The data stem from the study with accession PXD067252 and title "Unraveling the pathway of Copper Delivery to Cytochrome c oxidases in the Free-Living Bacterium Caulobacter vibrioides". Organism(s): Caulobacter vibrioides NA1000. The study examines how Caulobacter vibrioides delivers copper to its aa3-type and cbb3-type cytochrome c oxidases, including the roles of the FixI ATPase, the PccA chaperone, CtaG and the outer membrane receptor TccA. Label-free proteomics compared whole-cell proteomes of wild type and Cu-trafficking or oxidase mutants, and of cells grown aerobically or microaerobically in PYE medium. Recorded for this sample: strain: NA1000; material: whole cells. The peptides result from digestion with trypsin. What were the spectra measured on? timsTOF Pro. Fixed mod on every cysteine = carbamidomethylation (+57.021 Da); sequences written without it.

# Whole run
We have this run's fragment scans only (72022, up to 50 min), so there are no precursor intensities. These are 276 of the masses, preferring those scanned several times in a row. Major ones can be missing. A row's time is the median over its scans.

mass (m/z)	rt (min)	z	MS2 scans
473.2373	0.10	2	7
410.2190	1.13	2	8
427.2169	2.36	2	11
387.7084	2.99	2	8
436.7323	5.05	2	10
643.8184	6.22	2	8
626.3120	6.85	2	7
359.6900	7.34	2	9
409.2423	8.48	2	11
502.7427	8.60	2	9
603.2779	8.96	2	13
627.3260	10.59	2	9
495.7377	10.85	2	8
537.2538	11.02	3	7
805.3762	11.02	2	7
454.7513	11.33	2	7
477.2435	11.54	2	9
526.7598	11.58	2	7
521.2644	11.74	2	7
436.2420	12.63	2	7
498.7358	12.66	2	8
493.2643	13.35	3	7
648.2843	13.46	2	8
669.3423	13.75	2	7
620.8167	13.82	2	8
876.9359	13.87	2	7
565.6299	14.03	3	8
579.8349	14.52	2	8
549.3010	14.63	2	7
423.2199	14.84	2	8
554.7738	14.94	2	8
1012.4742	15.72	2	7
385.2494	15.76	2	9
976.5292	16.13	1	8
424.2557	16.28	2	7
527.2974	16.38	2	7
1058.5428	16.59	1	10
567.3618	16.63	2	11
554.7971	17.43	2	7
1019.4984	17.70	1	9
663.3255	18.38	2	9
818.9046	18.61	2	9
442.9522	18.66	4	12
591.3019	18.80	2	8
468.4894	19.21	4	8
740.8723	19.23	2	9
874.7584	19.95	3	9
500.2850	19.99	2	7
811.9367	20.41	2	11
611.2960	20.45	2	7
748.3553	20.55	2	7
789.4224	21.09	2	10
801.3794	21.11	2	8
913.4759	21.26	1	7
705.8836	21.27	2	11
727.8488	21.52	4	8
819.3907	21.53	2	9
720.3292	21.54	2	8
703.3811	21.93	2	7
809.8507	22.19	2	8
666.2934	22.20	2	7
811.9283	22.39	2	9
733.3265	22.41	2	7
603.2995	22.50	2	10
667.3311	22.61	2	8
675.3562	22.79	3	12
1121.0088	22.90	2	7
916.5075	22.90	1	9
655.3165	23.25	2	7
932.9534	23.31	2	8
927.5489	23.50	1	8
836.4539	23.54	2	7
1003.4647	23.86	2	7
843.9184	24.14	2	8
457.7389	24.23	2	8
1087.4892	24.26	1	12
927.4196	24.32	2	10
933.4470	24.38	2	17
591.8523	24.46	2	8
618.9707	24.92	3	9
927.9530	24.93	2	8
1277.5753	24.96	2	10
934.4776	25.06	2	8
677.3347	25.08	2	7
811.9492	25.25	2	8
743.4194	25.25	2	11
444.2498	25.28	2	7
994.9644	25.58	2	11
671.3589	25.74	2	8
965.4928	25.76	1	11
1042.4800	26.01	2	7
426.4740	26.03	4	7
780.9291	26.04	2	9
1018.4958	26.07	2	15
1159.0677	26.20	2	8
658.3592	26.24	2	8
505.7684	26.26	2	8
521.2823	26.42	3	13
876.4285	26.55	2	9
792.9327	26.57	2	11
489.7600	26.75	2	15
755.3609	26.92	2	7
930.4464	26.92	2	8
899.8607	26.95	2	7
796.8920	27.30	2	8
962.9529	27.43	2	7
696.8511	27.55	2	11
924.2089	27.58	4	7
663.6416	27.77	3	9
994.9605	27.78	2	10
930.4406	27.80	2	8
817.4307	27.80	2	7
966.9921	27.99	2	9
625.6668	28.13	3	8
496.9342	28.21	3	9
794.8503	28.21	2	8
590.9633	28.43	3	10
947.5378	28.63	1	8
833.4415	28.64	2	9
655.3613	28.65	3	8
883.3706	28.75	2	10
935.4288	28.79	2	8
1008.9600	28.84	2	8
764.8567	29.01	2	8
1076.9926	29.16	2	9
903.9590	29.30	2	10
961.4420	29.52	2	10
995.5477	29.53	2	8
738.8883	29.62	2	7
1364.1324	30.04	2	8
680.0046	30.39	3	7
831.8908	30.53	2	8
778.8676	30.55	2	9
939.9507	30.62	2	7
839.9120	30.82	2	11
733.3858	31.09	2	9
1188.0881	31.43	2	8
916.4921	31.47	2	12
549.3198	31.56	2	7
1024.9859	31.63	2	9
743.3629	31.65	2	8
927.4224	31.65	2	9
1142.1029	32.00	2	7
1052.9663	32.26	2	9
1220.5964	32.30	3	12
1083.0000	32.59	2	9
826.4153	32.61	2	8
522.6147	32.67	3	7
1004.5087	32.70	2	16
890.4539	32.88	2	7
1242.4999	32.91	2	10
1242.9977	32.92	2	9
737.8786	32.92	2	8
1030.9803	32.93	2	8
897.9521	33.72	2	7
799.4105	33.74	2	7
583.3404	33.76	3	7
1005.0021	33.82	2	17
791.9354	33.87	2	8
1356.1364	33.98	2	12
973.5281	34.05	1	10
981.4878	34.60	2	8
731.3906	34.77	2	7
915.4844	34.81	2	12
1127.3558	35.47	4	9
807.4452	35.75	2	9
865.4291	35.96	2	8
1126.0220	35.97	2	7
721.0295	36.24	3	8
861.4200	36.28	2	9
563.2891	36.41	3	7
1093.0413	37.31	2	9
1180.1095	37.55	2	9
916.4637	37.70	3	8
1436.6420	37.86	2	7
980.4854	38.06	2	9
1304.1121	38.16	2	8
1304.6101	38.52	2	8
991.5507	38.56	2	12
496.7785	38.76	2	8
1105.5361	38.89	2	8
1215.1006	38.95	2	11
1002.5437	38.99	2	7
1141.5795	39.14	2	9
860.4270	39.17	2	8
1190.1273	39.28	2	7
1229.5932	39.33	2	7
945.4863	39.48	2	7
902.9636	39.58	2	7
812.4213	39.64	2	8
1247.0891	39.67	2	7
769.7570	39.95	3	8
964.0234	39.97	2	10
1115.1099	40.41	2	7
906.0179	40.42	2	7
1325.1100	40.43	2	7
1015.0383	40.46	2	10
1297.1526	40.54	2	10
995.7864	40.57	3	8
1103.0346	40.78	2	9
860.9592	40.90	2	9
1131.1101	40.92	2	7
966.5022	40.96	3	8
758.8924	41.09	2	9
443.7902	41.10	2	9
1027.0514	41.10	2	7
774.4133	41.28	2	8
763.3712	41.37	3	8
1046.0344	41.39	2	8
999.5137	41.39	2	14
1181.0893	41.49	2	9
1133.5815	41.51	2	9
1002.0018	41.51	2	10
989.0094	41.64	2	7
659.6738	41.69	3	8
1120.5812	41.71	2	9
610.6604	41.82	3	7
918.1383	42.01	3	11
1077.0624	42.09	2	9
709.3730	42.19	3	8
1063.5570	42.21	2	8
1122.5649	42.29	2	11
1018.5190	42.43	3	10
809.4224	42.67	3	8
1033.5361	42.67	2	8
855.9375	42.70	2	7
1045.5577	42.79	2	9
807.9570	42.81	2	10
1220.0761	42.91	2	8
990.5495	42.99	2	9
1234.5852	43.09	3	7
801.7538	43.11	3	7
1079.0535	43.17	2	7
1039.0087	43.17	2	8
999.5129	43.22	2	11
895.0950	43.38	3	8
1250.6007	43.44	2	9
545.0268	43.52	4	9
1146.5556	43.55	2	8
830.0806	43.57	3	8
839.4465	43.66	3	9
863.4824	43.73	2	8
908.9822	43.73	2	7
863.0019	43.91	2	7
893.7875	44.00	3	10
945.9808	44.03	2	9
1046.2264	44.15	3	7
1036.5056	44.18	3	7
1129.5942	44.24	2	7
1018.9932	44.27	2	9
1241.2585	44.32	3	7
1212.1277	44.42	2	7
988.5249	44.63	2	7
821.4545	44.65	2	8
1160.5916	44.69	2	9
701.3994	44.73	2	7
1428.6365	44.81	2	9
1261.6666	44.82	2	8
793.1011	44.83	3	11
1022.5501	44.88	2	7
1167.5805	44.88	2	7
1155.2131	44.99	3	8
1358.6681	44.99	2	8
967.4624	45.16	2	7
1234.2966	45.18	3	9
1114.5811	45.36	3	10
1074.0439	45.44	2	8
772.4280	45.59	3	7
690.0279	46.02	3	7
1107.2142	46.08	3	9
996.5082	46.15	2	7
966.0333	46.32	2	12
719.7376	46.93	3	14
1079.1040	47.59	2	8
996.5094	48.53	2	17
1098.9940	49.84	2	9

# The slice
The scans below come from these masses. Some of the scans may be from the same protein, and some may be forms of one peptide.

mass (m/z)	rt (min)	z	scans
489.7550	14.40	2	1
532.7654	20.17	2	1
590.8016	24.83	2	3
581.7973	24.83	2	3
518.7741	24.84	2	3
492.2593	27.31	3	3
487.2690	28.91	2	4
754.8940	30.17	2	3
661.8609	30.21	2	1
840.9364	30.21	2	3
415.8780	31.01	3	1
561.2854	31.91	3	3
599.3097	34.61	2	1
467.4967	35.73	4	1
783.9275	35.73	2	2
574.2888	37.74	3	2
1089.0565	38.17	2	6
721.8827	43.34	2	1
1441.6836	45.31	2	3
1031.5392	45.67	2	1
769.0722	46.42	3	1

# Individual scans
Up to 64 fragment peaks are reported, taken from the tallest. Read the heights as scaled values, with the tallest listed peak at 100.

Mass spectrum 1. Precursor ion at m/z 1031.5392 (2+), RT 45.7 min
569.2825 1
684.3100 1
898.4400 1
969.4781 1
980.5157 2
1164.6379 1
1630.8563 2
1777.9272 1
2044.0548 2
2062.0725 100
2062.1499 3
Best hit: ANVFHDTLALSAALFQTSR (good)
Protein: TonB-dependent receptor (CCNA_00028, A0A0H3C5S7)
What each peak is: b5+ (569.28), b6+ (684.31), b8+ (898.44), b9+ (969.48), y9+ (980.52), y11+ (1164.64), y15+ (1630.86), y16+ (1777.93), prec+ (2062.07)

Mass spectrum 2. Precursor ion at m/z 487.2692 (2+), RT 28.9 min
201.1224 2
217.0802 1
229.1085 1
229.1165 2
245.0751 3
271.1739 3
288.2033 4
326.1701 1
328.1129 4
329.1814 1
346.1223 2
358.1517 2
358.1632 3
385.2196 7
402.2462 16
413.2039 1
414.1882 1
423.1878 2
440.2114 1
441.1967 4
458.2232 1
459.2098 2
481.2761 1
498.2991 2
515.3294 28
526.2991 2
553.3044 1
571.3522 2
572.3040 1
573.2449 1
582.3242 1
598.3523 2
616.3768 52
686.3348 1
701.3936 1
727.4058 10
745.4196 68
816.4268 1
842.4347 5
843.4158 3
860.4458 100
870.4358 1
Best hit: IDETLNLR (firm)
Protein: TonB-dependent receptor (CCNA_00028, A0A0H3C5S7)
What each peak is: a2+ (201.12), DE-CO internal (217.08), b2+ (229.12), DE internal (245.08), y2-NH3+ (271.17), y2+ (288.20), DET-H2O internal (328.11), TLN internal (329.18), DET internal (346.12), b3+ (358.16), y3-NH3+ (385.22), y3+ (402.25), b4-H2O+ (441.20), ETLN internal (458.22), b4+ (459.21), y4-NH3+ (498.30), y4+ (515.33), y5+ (616.38), b6+ (686.33), y6-H2O+ (727.41), y6+ (745.42), y7-H2O+ (842.43), y7-NH3+ (843.42), y7+ (860.45)

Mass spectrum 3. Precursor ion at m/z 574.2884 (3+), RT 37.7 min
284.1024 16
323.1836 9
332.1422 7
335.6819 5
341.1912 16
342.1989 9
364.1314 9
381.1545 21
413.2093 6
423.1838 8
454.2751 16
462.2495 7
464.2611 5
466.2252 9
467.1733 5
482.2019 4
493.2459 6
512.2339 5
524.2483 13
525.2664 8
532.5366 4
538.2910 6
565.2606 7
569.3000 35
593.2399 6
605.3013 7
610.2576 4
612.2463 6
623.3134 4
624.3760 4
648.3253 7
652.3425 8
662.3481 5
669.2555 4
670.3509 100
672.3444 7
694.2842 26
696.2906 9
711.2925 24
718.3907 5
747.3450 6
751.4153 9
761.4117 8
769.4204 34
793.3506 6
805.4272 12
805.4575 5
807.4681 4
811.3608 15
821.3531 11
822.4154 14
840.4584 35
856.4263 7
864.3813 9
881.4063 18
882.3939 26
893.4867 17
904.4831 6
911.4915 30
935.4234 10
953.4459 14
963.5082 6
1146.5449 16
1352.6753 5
Best hit: WNPTET(-h2o)VAAVTDLHGK (speculative); WNPT(-h2o)ETVAAVTDLHGK (speculative); WNPTE(-h2o)TVAAVTDLHGK (speculative)
Localization is not certain.
Protein: TonB-dependent receptor (CCNA_00028, A0A0H3C5S7)
What each peak is (first sequence): b2-NH3+ (284.10), y3-H2O+ (323.18), y6++ (335.68), y3+ (341.19), b3-NH3+ (381.15), y4+ (454.28), b4-NH3+ (482.20), y11-H2O++ (538.29), y5+ (569.30), b5-H2O+ (610.26), y6-H2O+ (652.34), y13++ (662.35), y6+ (670.35), b6-NH3+ (694.28), y7-H2O+ (751.42), y7+ (769.42), b7-NH3+ (793.35), y8+ (840.46), b8-NH3+ (864.38), b8+ (881.41), y9-H2O+ (893.49), y9+ (911.49), b9-NH3+ (935.42)

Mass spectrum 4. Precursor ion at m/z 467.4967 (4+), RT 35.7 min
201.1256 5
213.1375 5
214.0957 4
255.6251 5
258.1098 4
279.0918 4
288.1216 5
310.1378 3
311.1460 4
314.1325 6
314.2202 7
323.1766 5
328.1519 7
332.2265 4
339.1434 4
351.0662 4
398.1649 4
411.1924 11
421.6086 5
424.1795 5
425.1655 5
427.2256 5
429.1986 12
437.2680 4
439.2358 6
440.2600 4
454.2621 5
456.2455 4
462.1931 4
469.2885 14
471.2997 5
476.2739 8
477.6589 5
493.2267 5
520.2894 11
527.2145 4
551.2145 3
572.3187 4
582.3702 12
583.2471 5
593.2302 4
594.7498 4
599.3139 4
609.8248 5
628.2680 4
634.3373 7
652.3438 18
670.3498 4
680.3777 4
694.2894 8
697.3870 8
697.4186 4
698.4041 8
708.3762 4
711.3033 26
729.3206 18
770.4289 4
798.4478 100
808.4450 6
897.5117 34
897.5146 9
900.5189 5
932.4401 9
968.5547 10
Best hit: WNPTETVAAVTDLHGKK (firm)
Protein: TonB-dependent receptor (CCNA_00028, A0A0H3C5S7)
What each peak is: PTE-H2O internal (310.14), y3-H2O+ (314.22), PTE internal (328.15), y3+ (332.23), PTET internal (429.20), y8-H2O++ (440.26), y4+ (469.29), y9-NH3++ (476.27), y10++ (520.29), y5+ (582.37), b5+ (628.27), y6-NH3+ (680.38), y6+ (697.39), b6-H2O+ (711.30), b6+ (729.32), y7+ (798.45), y8+ (897.51), y9+ (968.55)

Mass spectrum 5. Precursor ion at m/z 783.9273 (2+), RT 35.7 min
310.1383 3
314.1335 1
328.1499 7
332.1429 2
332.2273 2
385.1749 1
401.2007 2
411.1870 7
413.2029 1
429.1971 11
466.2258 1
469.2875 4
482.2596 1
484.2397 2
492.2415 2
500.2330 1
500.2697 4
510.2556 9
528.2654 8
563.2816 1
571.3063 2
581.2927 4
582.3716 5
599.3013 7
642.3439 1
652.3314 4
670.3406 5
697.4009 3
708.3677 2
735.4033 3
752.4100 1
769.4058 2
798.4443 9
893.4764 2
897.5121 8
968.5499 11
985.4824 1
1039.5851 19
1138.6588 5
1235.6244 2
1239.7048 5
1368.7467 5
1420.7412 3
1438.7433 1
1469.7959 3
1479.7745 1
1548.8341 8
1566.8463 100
Compared with scan 4, this peptide measures about 300.12 Da lighter. Recurring here: that scan's y3+, y4+, y5+, y6+, y7+, y8+ and y9+. Shifted by that mass: scan 4's b5+ to 328.15 (b3+ here), b6+ to 429.20 (b4+ here).
Best hit: PTETVAAVTDLHGKK (firm)
Protein: TonB-dependent receptor (CCNA_00028, A0A0H3C5S7)
What each peak is: b3-H2O+ (310.14), TET-H2O internal (314.13), b3+ (328.15), TET internal (332.14), y3+ (332.23), a4+ (401.20), b4-H2O+ (411.19), b4+ (429.20), y4+ (469.29), a5+ (500.27), b5-H2O+ (510.26), b5+ (528.27), a6+ (571.31), b6-H2O+ (581.29), y5+ (582.37), b6+ (599.30), a7+ (642.34), b7-H2O+ (652.33), b7+ (670.34), y6+ (697.40), y14++ (735.40), b8+ (769.41), y7+ (798.44), y8+ (897.51), y9+ (968.55), b10+ (985.48), y10+ (1039.59), y11+ (1138.66), b12+ (1235.62), y12+ (1239.70), y13+ (1368.75), b14+ (1420.74), y14+ (1469.80), prec+ (1566.85)

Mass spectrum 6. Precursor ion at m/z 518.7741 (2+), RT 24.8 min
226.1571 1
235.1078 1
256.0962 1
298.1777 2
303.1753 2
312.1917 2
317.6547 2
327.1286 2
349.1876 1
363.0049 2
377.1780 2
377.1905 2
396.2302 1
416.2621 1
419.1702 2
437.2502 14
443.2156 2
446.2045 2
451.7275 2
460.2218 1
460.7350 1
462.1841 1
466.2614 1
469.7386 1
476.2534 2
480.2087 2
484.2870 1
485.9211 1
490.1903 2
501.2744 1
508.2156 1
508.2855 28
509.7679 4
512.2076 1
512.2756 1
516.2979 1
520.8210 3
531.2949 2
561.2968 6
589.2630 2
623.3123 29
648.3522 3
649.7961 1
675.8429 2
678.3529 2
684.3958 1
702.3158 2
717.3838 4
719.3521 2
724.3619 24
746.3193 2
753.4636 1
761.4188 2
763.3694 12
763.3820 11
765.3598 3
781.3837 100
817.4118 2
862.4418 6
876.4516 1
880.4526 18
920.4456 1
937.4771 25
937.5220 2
Best hit: VGVGTDAYVR (firm)
Protein: TonB-dependent receptor (CCNA_00028, A0A0H3C5S7)
What each peak is: AY internal (235.11), b5-H2O+ (396.23), y3+ (437.25), y9-NH3++ (460.74), y4+ (508.29), prec-H2O++ (509.77), y5+ (623.31), y6+ (724.36), b8+ (763.37), y7+ (781.38), b9+ (862.44), y8+ (880.45), y9-NH3+ (920.45), y9+ (937.48)

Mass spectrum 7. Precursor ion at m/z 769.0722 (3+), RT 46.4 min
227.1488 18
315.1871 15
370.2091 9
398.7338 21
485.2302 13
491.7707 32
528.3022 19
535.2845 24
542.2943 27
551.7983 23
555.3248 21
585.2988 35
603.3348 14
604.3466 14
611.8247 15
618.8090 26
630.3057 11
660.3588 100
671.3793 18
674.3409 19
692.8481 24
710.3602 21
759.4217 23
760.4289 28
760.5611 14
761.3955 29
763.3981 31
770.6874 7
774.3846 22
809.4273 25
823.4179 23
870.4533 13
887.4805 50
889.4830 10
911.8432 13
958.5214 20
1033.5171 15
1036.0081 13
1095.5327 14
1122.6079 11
Best hit: KNAQIQIDATTYAQVGEVEVK (good)
Protein: TonB-dependent receptor (CCNA_00028, A0A0H3C5S7)
What each peak is: QIQ internal (370.21), b7++ (398.73), b9++ (491.77), b10++ (542.29), b5+ (555.32), y5+ (603.33), y11++ (611.82), y6+ (660.36), b12++ (674.34), y7+ (759.42), prec-NH3+++ (763.40), b15++ (823.42), y8-NH3+ (870.45), y8+ (887.48), y9+ (958.52)

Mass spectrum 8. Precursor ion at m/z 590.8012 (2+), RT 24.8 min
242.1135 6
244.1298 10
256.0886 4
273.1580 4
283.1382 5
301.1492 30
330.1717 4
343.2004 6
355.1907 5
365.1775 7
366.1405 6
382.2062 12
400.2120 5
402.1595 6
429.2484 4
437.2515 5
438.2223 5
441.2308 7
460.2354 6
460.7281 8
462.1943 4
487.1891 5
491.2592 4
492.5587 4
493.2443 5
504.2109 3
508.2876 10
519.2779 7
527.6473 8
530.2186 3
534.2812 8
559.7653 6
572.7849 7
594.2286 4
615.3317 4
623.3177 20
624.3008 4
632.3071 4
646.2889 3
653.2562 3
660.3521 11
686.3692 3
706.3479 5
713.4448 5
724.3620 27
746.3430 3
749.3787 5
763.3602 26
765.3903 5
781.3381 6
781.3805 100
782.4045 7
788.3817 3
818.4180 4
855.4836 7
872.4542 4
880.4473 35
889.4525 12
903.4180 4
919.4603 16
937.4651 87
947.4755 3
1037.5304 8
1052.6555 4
Compared with scan 6, this peptide measures about 144.05 Da heavier. Shared peaks include that scan's y3+, y4+, y5+, y6+, y7+, y8+ and y9+.
Best hit: GSVGVGTDAYVR (firm)
Protein: TonB-dependent receptor (CCNA_00028, A0A0H3C5S7)
What each peak is: b3+ (244.13), b4-H2O+ (283.14), b4+ (301.15), b5-H2O+ (382.21), b5+ (400.21), y3+ (437.25), y9-H2O++ (460.24), y9-NH3++ (460.73), y4-NH3+ (491.26), y4+ (508.29), y5+ (623.32), y6-H2O+ (706.35), y6+ (724.36), y7-H2O+ (763.36), y7+ (781.38), y8+ (880.45), y9-H2O+ (919.46), y9+ (937.47)

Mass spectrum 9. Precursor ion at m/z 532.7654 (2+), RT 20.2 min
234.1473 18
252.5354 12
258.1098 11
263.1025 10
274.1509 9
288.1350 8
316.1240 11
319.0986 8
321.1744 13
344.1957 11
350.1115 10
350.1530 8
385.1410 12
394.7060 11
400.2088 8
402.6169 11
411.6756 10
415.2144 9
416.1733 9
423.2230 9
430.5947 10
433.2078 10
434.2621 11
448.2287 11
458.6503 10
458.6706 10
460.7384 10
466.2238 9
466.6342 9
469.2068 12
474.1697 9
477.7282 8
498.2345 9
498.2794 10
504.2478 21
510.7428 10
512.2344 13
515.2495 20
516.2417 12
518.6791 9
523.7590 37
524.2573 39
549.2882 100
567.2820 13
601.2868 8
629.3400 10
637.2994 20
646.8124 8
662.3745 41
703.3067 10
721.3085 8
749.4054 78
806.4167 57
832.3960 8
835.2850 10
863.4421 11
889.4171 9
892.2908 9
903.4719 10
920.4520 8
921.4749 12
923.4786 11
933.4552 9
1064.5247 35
Best hit: GSGGGSIN(deam)LSSK (firm)
Protein: TonB-dependent receptor (CCNA_00028, A0A0H3C5S7)
What each peak is: y2+ (234.15), b5+ (316.12), y3+ (321.17), b6-H2O+ (385.14), y8-H2O++ (394.71), y9-H2O++ (423.22), y4+ (434.26), y10++ (460.74), b7-H2O+ (498.23), y11++ (504.25), b7+ (516.24), prec-H2O++ (523.76), prec-NH3++ (524.26), y5+ (549.29), y6+ (662.37), y7+ (749.41), y8+ (806.42), y9+ (863.44), y10+ (920.45), prec+ (1064.52)

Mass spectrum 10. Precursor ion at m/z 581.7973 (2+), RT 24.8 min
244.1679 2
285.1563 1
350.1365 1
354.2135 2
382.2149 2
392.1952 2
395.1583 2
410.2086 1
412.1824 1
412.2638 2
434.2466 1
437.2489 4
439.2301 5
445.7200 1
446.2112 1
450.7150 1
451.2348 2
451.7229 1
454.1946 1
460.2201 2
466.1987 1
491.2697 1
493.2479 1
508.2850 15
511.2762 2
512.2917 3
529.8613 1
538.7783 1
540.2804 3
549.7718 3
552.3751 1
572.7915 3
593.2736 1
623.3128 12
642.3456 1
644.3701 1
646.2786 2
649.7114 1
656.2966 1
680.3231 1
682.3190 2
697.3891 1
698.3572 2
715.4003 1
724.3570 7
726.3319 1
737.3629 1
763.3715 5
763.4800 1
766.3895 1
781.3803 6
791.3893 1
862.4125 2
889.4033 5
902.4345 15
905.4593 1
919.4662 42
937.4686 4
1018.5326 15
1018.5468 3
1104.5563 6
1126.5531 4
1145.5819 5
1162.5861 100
Best hit: no confident match

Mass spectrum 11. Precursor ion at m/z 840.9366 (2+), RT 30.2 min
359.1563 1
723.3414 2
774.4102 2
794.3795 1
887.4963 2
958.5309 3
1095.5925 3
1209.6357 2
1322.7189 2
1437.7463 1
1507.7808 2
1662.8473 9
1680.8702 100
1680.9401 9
Best hit: ATADLNHALNESVAVR (good)
Protein: TonB-dependent receptor (CCNA_00028, A0A0H3C5S7)
What each peak is: b4+ (359.16), b7+ (723.34), y7+ (774.41), b8+ (794.38), y8+ (887.50), y9+ (958.53), y10+ (1095.59), y11+ (1209.64), y12+ (1322.72), y13+ (1437.75), prec+ (1680.87)

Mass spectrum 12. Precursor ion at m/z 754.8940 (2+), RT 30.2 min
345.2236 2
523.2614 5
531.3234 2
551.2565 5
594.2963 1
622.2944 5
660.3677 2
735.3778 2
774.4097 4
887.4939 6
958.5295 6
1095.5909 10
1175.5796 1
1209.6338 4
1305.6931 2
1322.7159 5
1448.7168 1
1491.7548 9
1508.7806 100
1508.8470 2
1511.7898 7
Against scan 11, the neutral mass is about 172.09 Da lighter. Shared peaks include scan 11's y7+, y8+, y9+, y10+, y11+ and y12+. Shifted by that mass: that scan's b7+ to 551.26 (b5+ here), b8+ to 622.29 (b6+ here).
Best hit: ADLNHALNESVAVR (firm)
Protein: TonB-dependent receptor (CCNA_00028, A0A0H3C5S7)
What each peak is: y3+ (345.22), a5+ (523.26), y5+ (531.32), b5+ (551.26), a6+ (594.30), b6+ (622.29), y6+ (660.37), b7+ (735.38), y7+ (774.41), y8+ (887.49), y9+ (958.53), y10+ (1095.59), y11+ (1209.63), y12-NH3+ (1305.69), y12+ (1322.72), prec+ (1508.78)

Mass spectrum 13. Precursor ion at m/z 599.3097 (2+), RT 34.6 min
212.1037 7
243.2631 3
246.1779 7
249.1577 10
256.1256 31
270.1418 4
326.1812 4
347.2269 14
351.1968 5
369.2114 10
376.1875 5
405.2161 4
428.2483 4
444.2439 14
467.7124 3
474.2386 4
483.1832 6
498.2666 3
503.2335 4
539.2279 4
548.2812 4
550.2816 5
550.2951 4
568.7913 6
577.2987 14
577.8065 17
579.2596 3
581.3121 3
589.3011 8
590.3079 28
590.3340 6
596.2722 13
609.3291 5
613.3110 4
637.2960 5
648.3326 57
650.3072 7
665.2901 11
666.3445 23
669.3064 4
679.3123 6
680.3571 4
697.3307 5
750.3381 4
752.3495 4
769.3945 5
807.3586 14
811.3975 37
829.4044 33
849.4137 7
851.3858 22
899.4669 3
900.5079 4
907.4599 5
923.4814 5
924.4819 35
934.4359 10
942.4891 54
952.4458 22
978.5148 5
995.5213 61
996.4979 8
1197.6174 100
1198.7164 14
Best hit: TTALYGFD(-h2o)TVK (good)
Protein: TonB-dependent receptor (CCNA_00028, A0A0H3C5S7)
What each peak is: y2+ (246.18), b3-H2O+ (256.13), y3+ (347.23), b4-H2O+ (369.21), y4+ (444.24), y9++ (498.27), b5+ (550.28), b6-H2O+ (589.30), prec-H2O++ (590.31), y6+ (648.33), y7+ (811.40), b8+ (851.39), y8-NH3+ (907.46), y8+ (924.48), b9-H2O+ (934.44), b9+ (952.45), y9+ (995.52), prec+ (1197.62)

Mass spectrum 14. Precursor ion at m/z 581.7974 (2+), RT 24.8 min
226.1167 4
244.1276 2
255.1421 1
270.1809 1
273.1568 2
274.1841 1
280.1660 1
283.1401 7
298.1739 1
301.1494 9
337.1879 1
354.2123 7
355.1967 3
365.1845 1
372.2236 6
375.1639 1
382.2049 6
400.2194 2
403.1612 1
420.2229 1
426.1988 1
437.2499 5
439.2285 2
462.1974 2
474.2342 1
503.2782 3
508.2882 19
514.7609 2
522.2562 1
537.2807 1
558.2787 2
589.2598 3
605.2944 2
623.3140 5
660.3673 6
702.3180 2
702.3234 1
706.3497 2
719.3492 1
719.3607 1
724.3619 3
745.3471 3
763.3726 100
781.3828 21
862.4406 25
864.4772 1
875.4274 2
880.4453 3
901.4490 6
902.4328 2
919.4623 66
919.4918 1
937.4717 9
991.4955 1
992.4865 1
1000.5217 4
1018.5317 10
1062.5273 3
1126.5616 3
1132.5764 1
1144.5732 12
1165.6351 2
Against scan 8, this peptide measures about 18.01 Da lighter. Shared peaks include that scan's b3+, b4+, b5+, y3+, y4+ and y5+. Moved by the same mass: scan 8's y6+ to 706.35, y7+ to 763.37, y8+ to 862.44, y9+ to 919.46.
Best hit: GSVGVGT(-h2o)DAYVR (fair)
Protein: TonB-dependent receptor (CCNA_00028, A0A0H3C5S7), if the peptide is right
What each peak is: b3-H2O+ (226.12), b3+ (244.13), a4+ (273.16), y2+ (274.18), b4-H2O+ (283.14), b4+ (301.15), a5+ (372.22), b5-H2O+ (382.20), b5+ (400.22), y3-NH3+ (420.22), y3+ (437.25), b6-H2O+ (439.23), y4+ (508.29), y5+ (623.31), y6+ (706.35), y7+ (763.37), y8+ (862.44), y9-H2O+ (901.45), y9-NH3+ (902.43), y9+ (919.46), y10-H2O+ (1000.52), y10+ (1018.53)

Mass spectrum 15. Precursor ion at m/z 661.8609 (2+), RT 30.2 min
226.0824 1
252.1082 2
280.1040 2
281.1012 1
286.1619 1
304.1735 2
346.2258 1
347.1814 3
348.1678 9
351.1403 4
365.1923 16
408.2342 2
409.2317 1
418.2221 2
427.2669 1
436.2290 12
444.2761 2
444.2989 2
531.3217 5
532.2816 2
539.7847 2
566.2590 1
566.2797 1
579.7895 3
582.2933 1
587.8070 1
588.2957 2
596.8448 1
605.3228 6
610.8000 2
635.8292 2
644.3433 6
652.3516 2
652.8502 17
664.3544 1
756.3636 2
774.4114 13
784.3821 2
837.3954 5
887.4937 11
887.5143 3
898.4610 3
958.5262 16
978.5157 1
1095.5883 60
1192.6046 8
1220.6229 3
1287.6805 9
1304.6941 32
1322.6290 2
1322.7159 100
Against scan 12, this peptide measures about 186.07 Da lighter. Recurring here: that scan's y5+, y7+, y8+, y9+ and y10+. Shifted by that mass: that scan's b5+ to 365.19 (b3+ here), b6+ to 436.23 (b4+ here).
Best hit: LNHALNESVAVR (firm)
Protein: TonB-dependent receptor (CCNA_00028, A0A0H3C5S7)
What each peak is: NH internal (252.11), b3-H2O+ (347.18), b3-NH3+ (348.17), b3+ (365.19), a4+ (408.23), b4-H2O+ (418.22), y4-NH3+ (427.27), b4+ (436.23), y4+ (444.30), y5+ (531.32), b5-NH3+ (532.28), y10-NH3++ (539.78), y11++ (605.32), prec-H2O++ (652.85), y7+ (774.41), y8+ (887.49), y9+ (958.53), b9+ (978.52), y10+ (1095.59), y11-NH3+ (1192.60), prec+ (1322.72)

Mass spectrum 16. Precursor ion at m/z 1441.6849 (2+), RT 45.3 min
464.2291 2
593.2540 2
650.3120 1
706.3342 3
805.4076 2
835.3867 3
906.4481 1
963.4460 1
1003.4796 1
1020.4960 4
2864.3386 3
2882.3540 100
Best hit: SLNDYIVTNPGDGGAAQFVQGQWWMK (good)
Protein: TonB-dependent receptor (CCNA_00028, A0A0H3C5S7)
What each peak is: y3+ (464.23), b5+ (593.25), y4+ (650.31), b6+ (706.33), b7+ (805.41), y6+ (835.39), b8+ (906.45), y7+ (963.45), b9-NH3+ (1003.48), b9+ (1020.50), prec+ (2882.35)

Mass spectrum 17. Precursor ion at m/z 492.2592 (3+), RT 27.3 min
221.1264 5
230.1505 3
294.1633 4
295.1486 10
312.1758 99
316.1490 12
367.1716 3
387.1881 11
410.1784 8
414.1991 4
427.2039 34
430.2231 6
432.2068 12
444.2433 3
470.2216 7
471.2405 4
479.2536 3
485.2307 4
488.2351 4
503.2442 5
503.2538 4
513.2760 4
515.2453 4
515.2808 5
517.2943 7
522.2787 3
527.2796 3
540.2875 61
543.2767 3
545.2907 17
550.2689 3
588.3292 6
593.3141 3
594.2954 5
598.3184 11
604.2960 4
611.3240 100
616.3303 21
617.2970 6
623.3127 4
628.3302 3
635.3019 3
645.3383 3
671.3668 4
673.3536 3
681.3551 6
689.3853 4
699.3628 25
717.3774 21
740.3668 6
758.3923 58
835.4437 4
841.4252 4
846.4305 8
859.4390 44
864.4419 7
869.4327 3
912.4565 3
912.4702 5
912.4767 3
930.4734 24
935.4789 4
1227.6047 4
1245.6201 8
Best hit: TKSDIATFAIDHR (firm)
Protein: TonB-dependent receptor (CCNA_00028, A0A0H3C5S7)
What each peak is: b2+ (230.15), y2-NH3+ (295.15), y2+ (312.18), SDI internal (316.15), SDIA internal (387.19), y3-NH3+ (410.18), b4-H2O+ (414.20), y3+ (427.20), y7++ (430.22), b4+ (432.21), KSDI internal (444.24), y9-H2O++ (513.28), a5+ (517.29), y9++ (522.28), b5-H2O+ (527.28), y4+ (540.29), b5+ (545.29), a6+ (588.33), y5-H2O+ (593.31), y5-NH3+ (594.30), b6-H2O+ (598.32), y5+ (611.32), b6+ (616.33), y11++ (623.31), a7+ (689.39), b7-H2O+ (699.36), b7+ (717.38), y6+ (758.39), y7-H2O+ (841.43), b8-H2O+ (846.43), y7+ (859.44), b8+ (864.44), y8-H2O+ (912.47), y8+ (930.47), b9+ (935.48), y11-H2O+ (1227.60), y11+ (1245.62)

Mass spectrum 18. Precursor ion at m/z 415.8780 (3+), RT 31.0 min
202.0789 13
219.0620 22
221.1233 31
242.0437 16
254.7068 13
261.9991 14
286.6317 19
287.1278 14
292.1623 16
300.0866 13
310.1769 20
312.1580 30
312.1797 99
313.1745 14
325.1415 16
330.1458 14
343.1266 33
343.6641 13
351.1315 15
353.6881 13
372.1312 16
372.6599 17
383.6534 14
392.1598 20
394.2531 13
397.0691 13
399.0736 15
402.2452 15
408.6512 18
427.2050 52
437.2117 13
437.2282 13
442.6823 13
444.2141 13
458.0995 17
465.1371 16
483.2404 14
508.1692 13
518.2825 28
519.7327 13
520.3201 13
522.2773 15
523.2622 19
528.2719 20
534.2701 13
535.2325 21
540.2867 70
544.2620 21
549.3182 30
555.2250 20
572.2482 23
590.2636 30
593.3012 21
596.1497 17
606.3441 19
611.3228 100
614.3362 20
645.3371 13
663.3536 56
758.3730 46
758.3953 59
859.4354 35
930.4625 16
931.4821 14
Relative to scan 17, this peptide measures about 229.14 Da lighter. Shared peaks include that scan's y2+, y3+, y4+, y5+, y6+, y7+, y8+ and y9++.
Best hit: SDIATFAIDHR (firm)
Protein: TonB-dependent receptor (CCNA_00028, A0A0H3C5S7)
What each peak is: y2+ (312.18), y3+ (427.21), AIDH internal (437.21), y9++ (522.28), y4-NH3+ (523.26), y4+ (540.29), y5+ (611.32), y6+ (758.40), y7+ (859.44), y8+ (930.46)

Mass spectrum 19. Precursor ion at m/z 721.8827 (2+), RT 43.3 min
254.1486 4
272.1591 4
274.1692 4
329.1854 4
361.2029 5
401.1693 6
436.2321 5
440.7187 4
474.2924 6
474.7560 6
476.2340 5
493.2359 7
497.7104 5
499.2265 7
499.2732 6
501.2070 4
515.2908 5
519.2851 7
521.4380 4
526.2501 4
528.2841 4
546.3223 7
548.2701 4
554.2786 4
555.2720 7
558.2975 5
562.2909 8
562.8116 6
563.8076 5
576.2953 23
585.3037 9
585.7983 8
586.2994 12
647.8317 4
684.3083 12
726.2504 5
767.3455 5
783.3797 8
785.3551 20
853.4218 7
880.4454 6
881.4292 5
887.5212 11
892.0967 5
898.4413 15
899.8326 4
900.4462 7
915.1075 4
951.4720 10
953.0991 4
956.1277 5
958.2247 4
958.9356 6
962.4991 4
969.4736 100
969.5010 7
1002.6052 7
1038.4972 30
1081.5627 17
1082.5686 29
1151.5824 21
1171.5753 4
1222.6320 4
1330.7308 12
Compared with scan 1, this peptide measures about 619.31 Da lighter. The peaks in common include scan 1's b6+, b8+ and b9+. Shifted by that mass: scan 1's y9+ to 361.20 (y4+ here).
Best hit: ANVFHDTLALSAAL (good)
Protein: TonB-dependent receptor (CCNA_00028, A0A0H3C5S7)
What each peak is: ALS-H2O internal (254.15), ALS internal (272.16), y4+ (361.20), b8-H2O++ (440.72), y5+ (474.29), b9-H2O++ (476.23), VFHD internal (499.23), FHDT internal (501.21), b11-H2O++ (576.30), b11++ (585.30), b13-NH3++ (647.83), b6+ (684.31), b7-H2O+ (767.35), b7+ (785.36), b8-H2O+ (880.45), b8-NH3+ (881.43), b8+ (898.44), b9-H2O+ (951.47), b9+ (969.47), b10+ (1082.57), b11-H2O+ (1151.58), b12-H2O+ (1222.63)

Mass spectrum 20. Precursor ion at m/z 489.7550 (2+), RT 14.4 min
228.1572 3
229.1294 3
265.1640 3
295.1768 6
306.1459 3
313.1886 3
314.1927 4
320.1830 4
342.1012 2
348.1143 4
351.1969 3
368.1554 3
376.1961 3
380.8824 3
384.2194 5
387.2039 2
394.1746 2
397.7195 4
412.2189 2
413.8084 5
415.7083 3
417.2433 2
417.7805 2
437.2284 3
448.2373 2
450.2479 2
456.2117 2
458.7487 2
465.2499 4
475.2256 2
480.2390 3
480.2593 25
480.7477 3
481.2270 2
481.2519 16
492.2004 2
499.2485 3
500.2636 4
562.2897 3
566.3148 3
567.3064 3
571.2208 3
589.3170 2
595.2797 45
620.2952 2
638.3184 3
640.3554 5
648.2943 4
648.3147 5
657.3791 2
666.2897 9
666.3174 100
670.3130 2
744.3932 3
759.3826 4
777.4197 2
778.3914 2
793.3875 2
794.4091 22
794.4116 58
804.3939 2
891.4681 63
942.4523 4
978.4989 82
Best hit: SPKADSFAR (firm)
Protein: TonB-dependent receptor (CCNA_00028, A0A0H3C5S7)
What each peak is: y2-NH3+ (229.13), b3-H2O+ (295.18), SFA internal (306.15), b3+ (313.19), y3-NH3+ (376.20), b4+ (384.22), PKAD internal (412.22), y8-H2O++ (437.23), y4+ (480.26), prec-H2O++ (480.75), b5+ (499.25), y5+ (595.28), y6-H2O+ (648.31), y6+ (666.32), y7+ (794.41), b8+ (804.39), y8+ (891.47), prec+ (978.50)

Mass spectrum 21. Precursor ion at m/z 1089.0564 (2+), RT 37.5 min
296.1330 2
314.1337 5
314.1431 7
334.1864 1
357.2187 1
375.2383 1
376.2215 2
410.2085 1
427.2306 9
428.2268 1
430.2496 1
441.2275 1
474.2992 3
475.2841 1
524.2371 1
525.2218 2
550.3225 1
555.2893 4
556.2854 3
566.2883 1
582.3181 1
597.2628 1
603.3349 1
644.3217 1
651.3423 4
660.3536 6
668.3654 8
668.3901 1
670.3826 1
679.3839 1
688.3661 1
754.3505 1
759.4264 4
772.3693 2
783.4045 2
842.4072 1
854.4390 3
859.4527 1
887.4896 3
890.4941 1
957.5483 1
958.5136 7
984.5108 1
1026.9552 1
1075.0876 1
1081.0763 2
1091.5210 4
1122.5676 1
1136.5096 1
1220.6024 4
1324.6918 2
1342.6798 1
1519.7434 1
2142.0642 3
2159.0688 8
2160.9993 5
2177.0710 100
Against scan 7, the neutral mass is about 128.10 Da lighter. The peaks in common include scan 7's y5+, y6+, y7+, y8+ and y9+. Shifted by that mass: scan 7's b5+ to 427.23 (b4+ here).
Best hit: NAQIQIDATTYAQVGEVEVK (firm)
Protein: TonB-dependent receptor (CCNA_00028, A0A0H3C5S7)
What each peak is: b3-H2O+ (296.13), b3+ (314.14), y3-H2O+ (357.22), b4-NH3+ (410.21), b4+ (427.23), y4+ (474.30), b5+ (555.29), y5+ (603.33), b6-NH3+ (651.34), y6+ (660.35), b6+ (668.37), y7+ (759.43), b7+ (783.40), b8+ (854.44), y8+ (887.49), y9+ (958.51)

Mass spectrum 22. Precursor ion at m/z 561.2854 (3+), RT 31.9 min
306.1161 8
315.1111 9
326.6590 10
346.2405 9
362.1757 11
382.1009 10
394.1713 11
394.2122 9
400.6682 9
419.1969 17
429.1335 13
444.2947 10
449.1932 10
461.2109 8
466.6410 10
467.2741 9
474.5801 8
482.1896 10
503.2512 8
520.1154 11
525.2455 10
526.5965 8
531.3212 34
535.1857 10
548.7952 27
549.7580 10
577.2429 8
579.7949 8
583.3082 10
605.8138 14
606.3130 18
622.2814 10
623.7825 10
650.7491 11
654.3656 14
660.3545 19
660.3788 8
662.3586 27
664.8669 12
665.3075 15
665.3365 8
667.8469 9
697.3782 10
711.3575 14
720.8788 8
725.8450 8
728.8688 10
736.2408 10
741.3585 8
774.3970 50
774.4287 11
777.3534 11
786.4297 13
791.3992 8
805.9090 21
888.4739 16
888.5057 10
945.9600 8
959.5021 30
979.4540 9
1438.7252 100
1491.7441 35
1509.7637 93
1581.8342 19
Best hit: ATADLNHALN(deam)ESVAVR (tentative)
Protein: TonB-dependent receptor (CCNA_00028, A0A0H3C5S7), if the peptide is right
What each peak is: b7++ (362.18), y4+ (444.29), y5+ (531.32), y10++ (548.80), y11++ (605.81), y11++ M+1 (606.31), y6+ (660.38), y12++ (662.36), y13-NH3++ (711.36), b8-NH3+ (777.35), y15++ (805.91), y8+ (888.47), y9+ (959.50), y13+ (1438.73), y14-H2O+ (1491.74), y14+ (1509.76)

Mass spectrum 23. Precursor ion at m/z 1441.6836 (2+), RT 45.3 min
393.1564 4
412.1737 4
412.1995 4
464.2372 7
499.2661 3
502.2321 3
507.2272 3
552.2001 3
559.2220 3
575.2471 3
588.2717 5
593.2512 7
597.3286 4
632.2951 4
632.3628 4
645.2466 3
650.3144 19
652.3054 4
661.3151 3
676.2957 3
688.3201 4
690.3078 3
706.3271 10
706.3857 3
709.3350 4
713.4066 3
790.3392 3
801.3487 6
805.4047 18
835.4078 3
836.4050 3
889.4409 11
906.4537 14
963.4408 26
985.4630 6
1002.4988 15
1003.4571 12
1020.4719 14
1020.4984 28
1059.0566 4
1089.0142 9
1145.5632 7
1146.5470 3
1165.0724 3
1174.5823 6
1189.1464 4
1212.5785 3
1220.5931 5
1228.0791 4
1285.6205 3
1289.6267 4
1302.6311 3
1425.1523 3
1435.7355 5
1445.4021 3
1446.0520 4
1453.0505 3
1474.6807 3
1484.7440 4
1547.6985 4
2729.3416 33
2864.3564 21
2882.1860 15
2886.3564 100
The same precursor as scan 16 and at about the same time. The peaks in common include scan 16's b5+, b6+, b7+, b8+, b9+, y3+, y4+ and y7+.
Best hit: SLNDYIVTNPGDGGAAQFVQGQWWMK (good)
Protein: TonB-dependent receptor (CCNA_00028, A0A0H3C5S7)
What each peak is: y3+ (464.24), b5-H2O+ (575.25), b5+ (593.25), y4+ (650.31), b6-H2O+ (688.32), b6+ (706.33), b7+ (805.40), y6+ (835.41), y6+ M+1 (836.41), b8-NH3+ (889.44), b8+ (906.45), y7+ (963.44), b9-H2O+ (1002.50), b9-NH3+ (1003.46), b9+ (1020.50), y20++ (1089.01), y21++ (1145.56), b11+ (1174.58), b15+ (1474.68)

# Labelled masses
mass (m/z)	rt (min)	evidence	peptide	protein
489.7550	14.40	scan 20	SPKADSFAR	TonB-dependent receptor (A0A0H3C5S7)
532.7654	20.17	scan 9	GSGGGSIN(deam)LSSK	TonB-dependent receptor (A0A0H3C5S7)
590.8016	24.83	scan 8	GSVGVGTDAYVR	TonB-dependent receptor (A0A0H3C5S7)
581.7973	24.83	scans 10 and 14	GSVGVGT(-h2o)DAYVR (uncertain)	TonB-dependent receptor (A0A0H3C5S7), if the peptide is right
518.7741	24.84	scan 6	VGVGTDAYVR	TonB-dependent receptor (A0A0H3C5S7)
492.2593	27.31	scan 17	TKSDIATFAIDHR	TonB-dependent receptor (A0A0H3C5S7)
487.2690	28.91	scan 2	IDETLNLR	TonB-dependent receptor (A0A0H3C5S7)
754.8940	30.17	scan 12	ADLNHALNESVAVR	TonB-dependent receptor (A0A0H3C5S7)
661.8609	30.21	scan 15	LNHALNESVAVR	TonB-dependent receptor (A0A0H3C5S7)
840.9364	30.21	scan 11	ATADLNHALNESVAVR	TonB-dependent receptor (A0A0H3C5S7)
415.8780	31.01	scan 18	SDIATFAIDHR	TonB-dependent receptor (A0A0H3C5S7)
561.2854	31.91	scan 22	ATADLNHALN(deam)ESVAVR (only a guess)	TonB-dependent receptor (A0A0H3C5S7), if the peptide is right
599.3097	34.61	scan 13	TTALYGFD(-h2o)TVK	TonB-dependent receptor (A0A0H3C5S7)
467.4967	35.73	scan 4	WNPTETVAAVTDLHGKK	TonB-dependent receptor (A0A0H3C5S7)
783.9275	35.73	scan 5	PTETVAAVTDLHGKK	TonB-dependent receptor (A0A0H3C5S7)
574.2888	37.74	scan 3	WNPTET(-h2o)VAAVTDLHGK (site uncertain)	TonB-dependent receptor (A0A0H3C5S7)
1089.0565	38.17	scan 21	NAQIQIDATTYAQVGEVEVK	TonB-dependent receptor (A0A0H3C5S7)
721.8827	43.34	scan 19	ANVFHDTLALSAAL	TonB-dependent receptor (A0A0H3C5S7)
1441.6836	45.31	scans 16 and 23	SLNDYIVTNPGDGGAAQFVQGQWWMK	TonB-dependent receptor (A0A0H3C5S7)
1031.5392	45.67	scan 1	ANVFHDTLALSAALFQTSR	TonB-dependent receptor (A0A0H3C5S7)
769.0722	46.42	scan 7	KNAQIQIDATTYAQVGEVEVK	TonB-dependent receptor (A0A0H3C5S7)

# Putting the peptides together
- Scans 1, 2, 3, 4, 5, 6, 7, 8, 9, 11, 12, 13, 15, 16, 17, 18, 19, 20, 21 and 23: 19 peptides of TonB-dependent receptor (CCNA_00028, A0A0H3C5S7). These scans cover residues 171-219, 307-327, 335-360, 367-383, 465-475 and 586-625 of its 773 residues. Scans 14 and 22 may belong here too.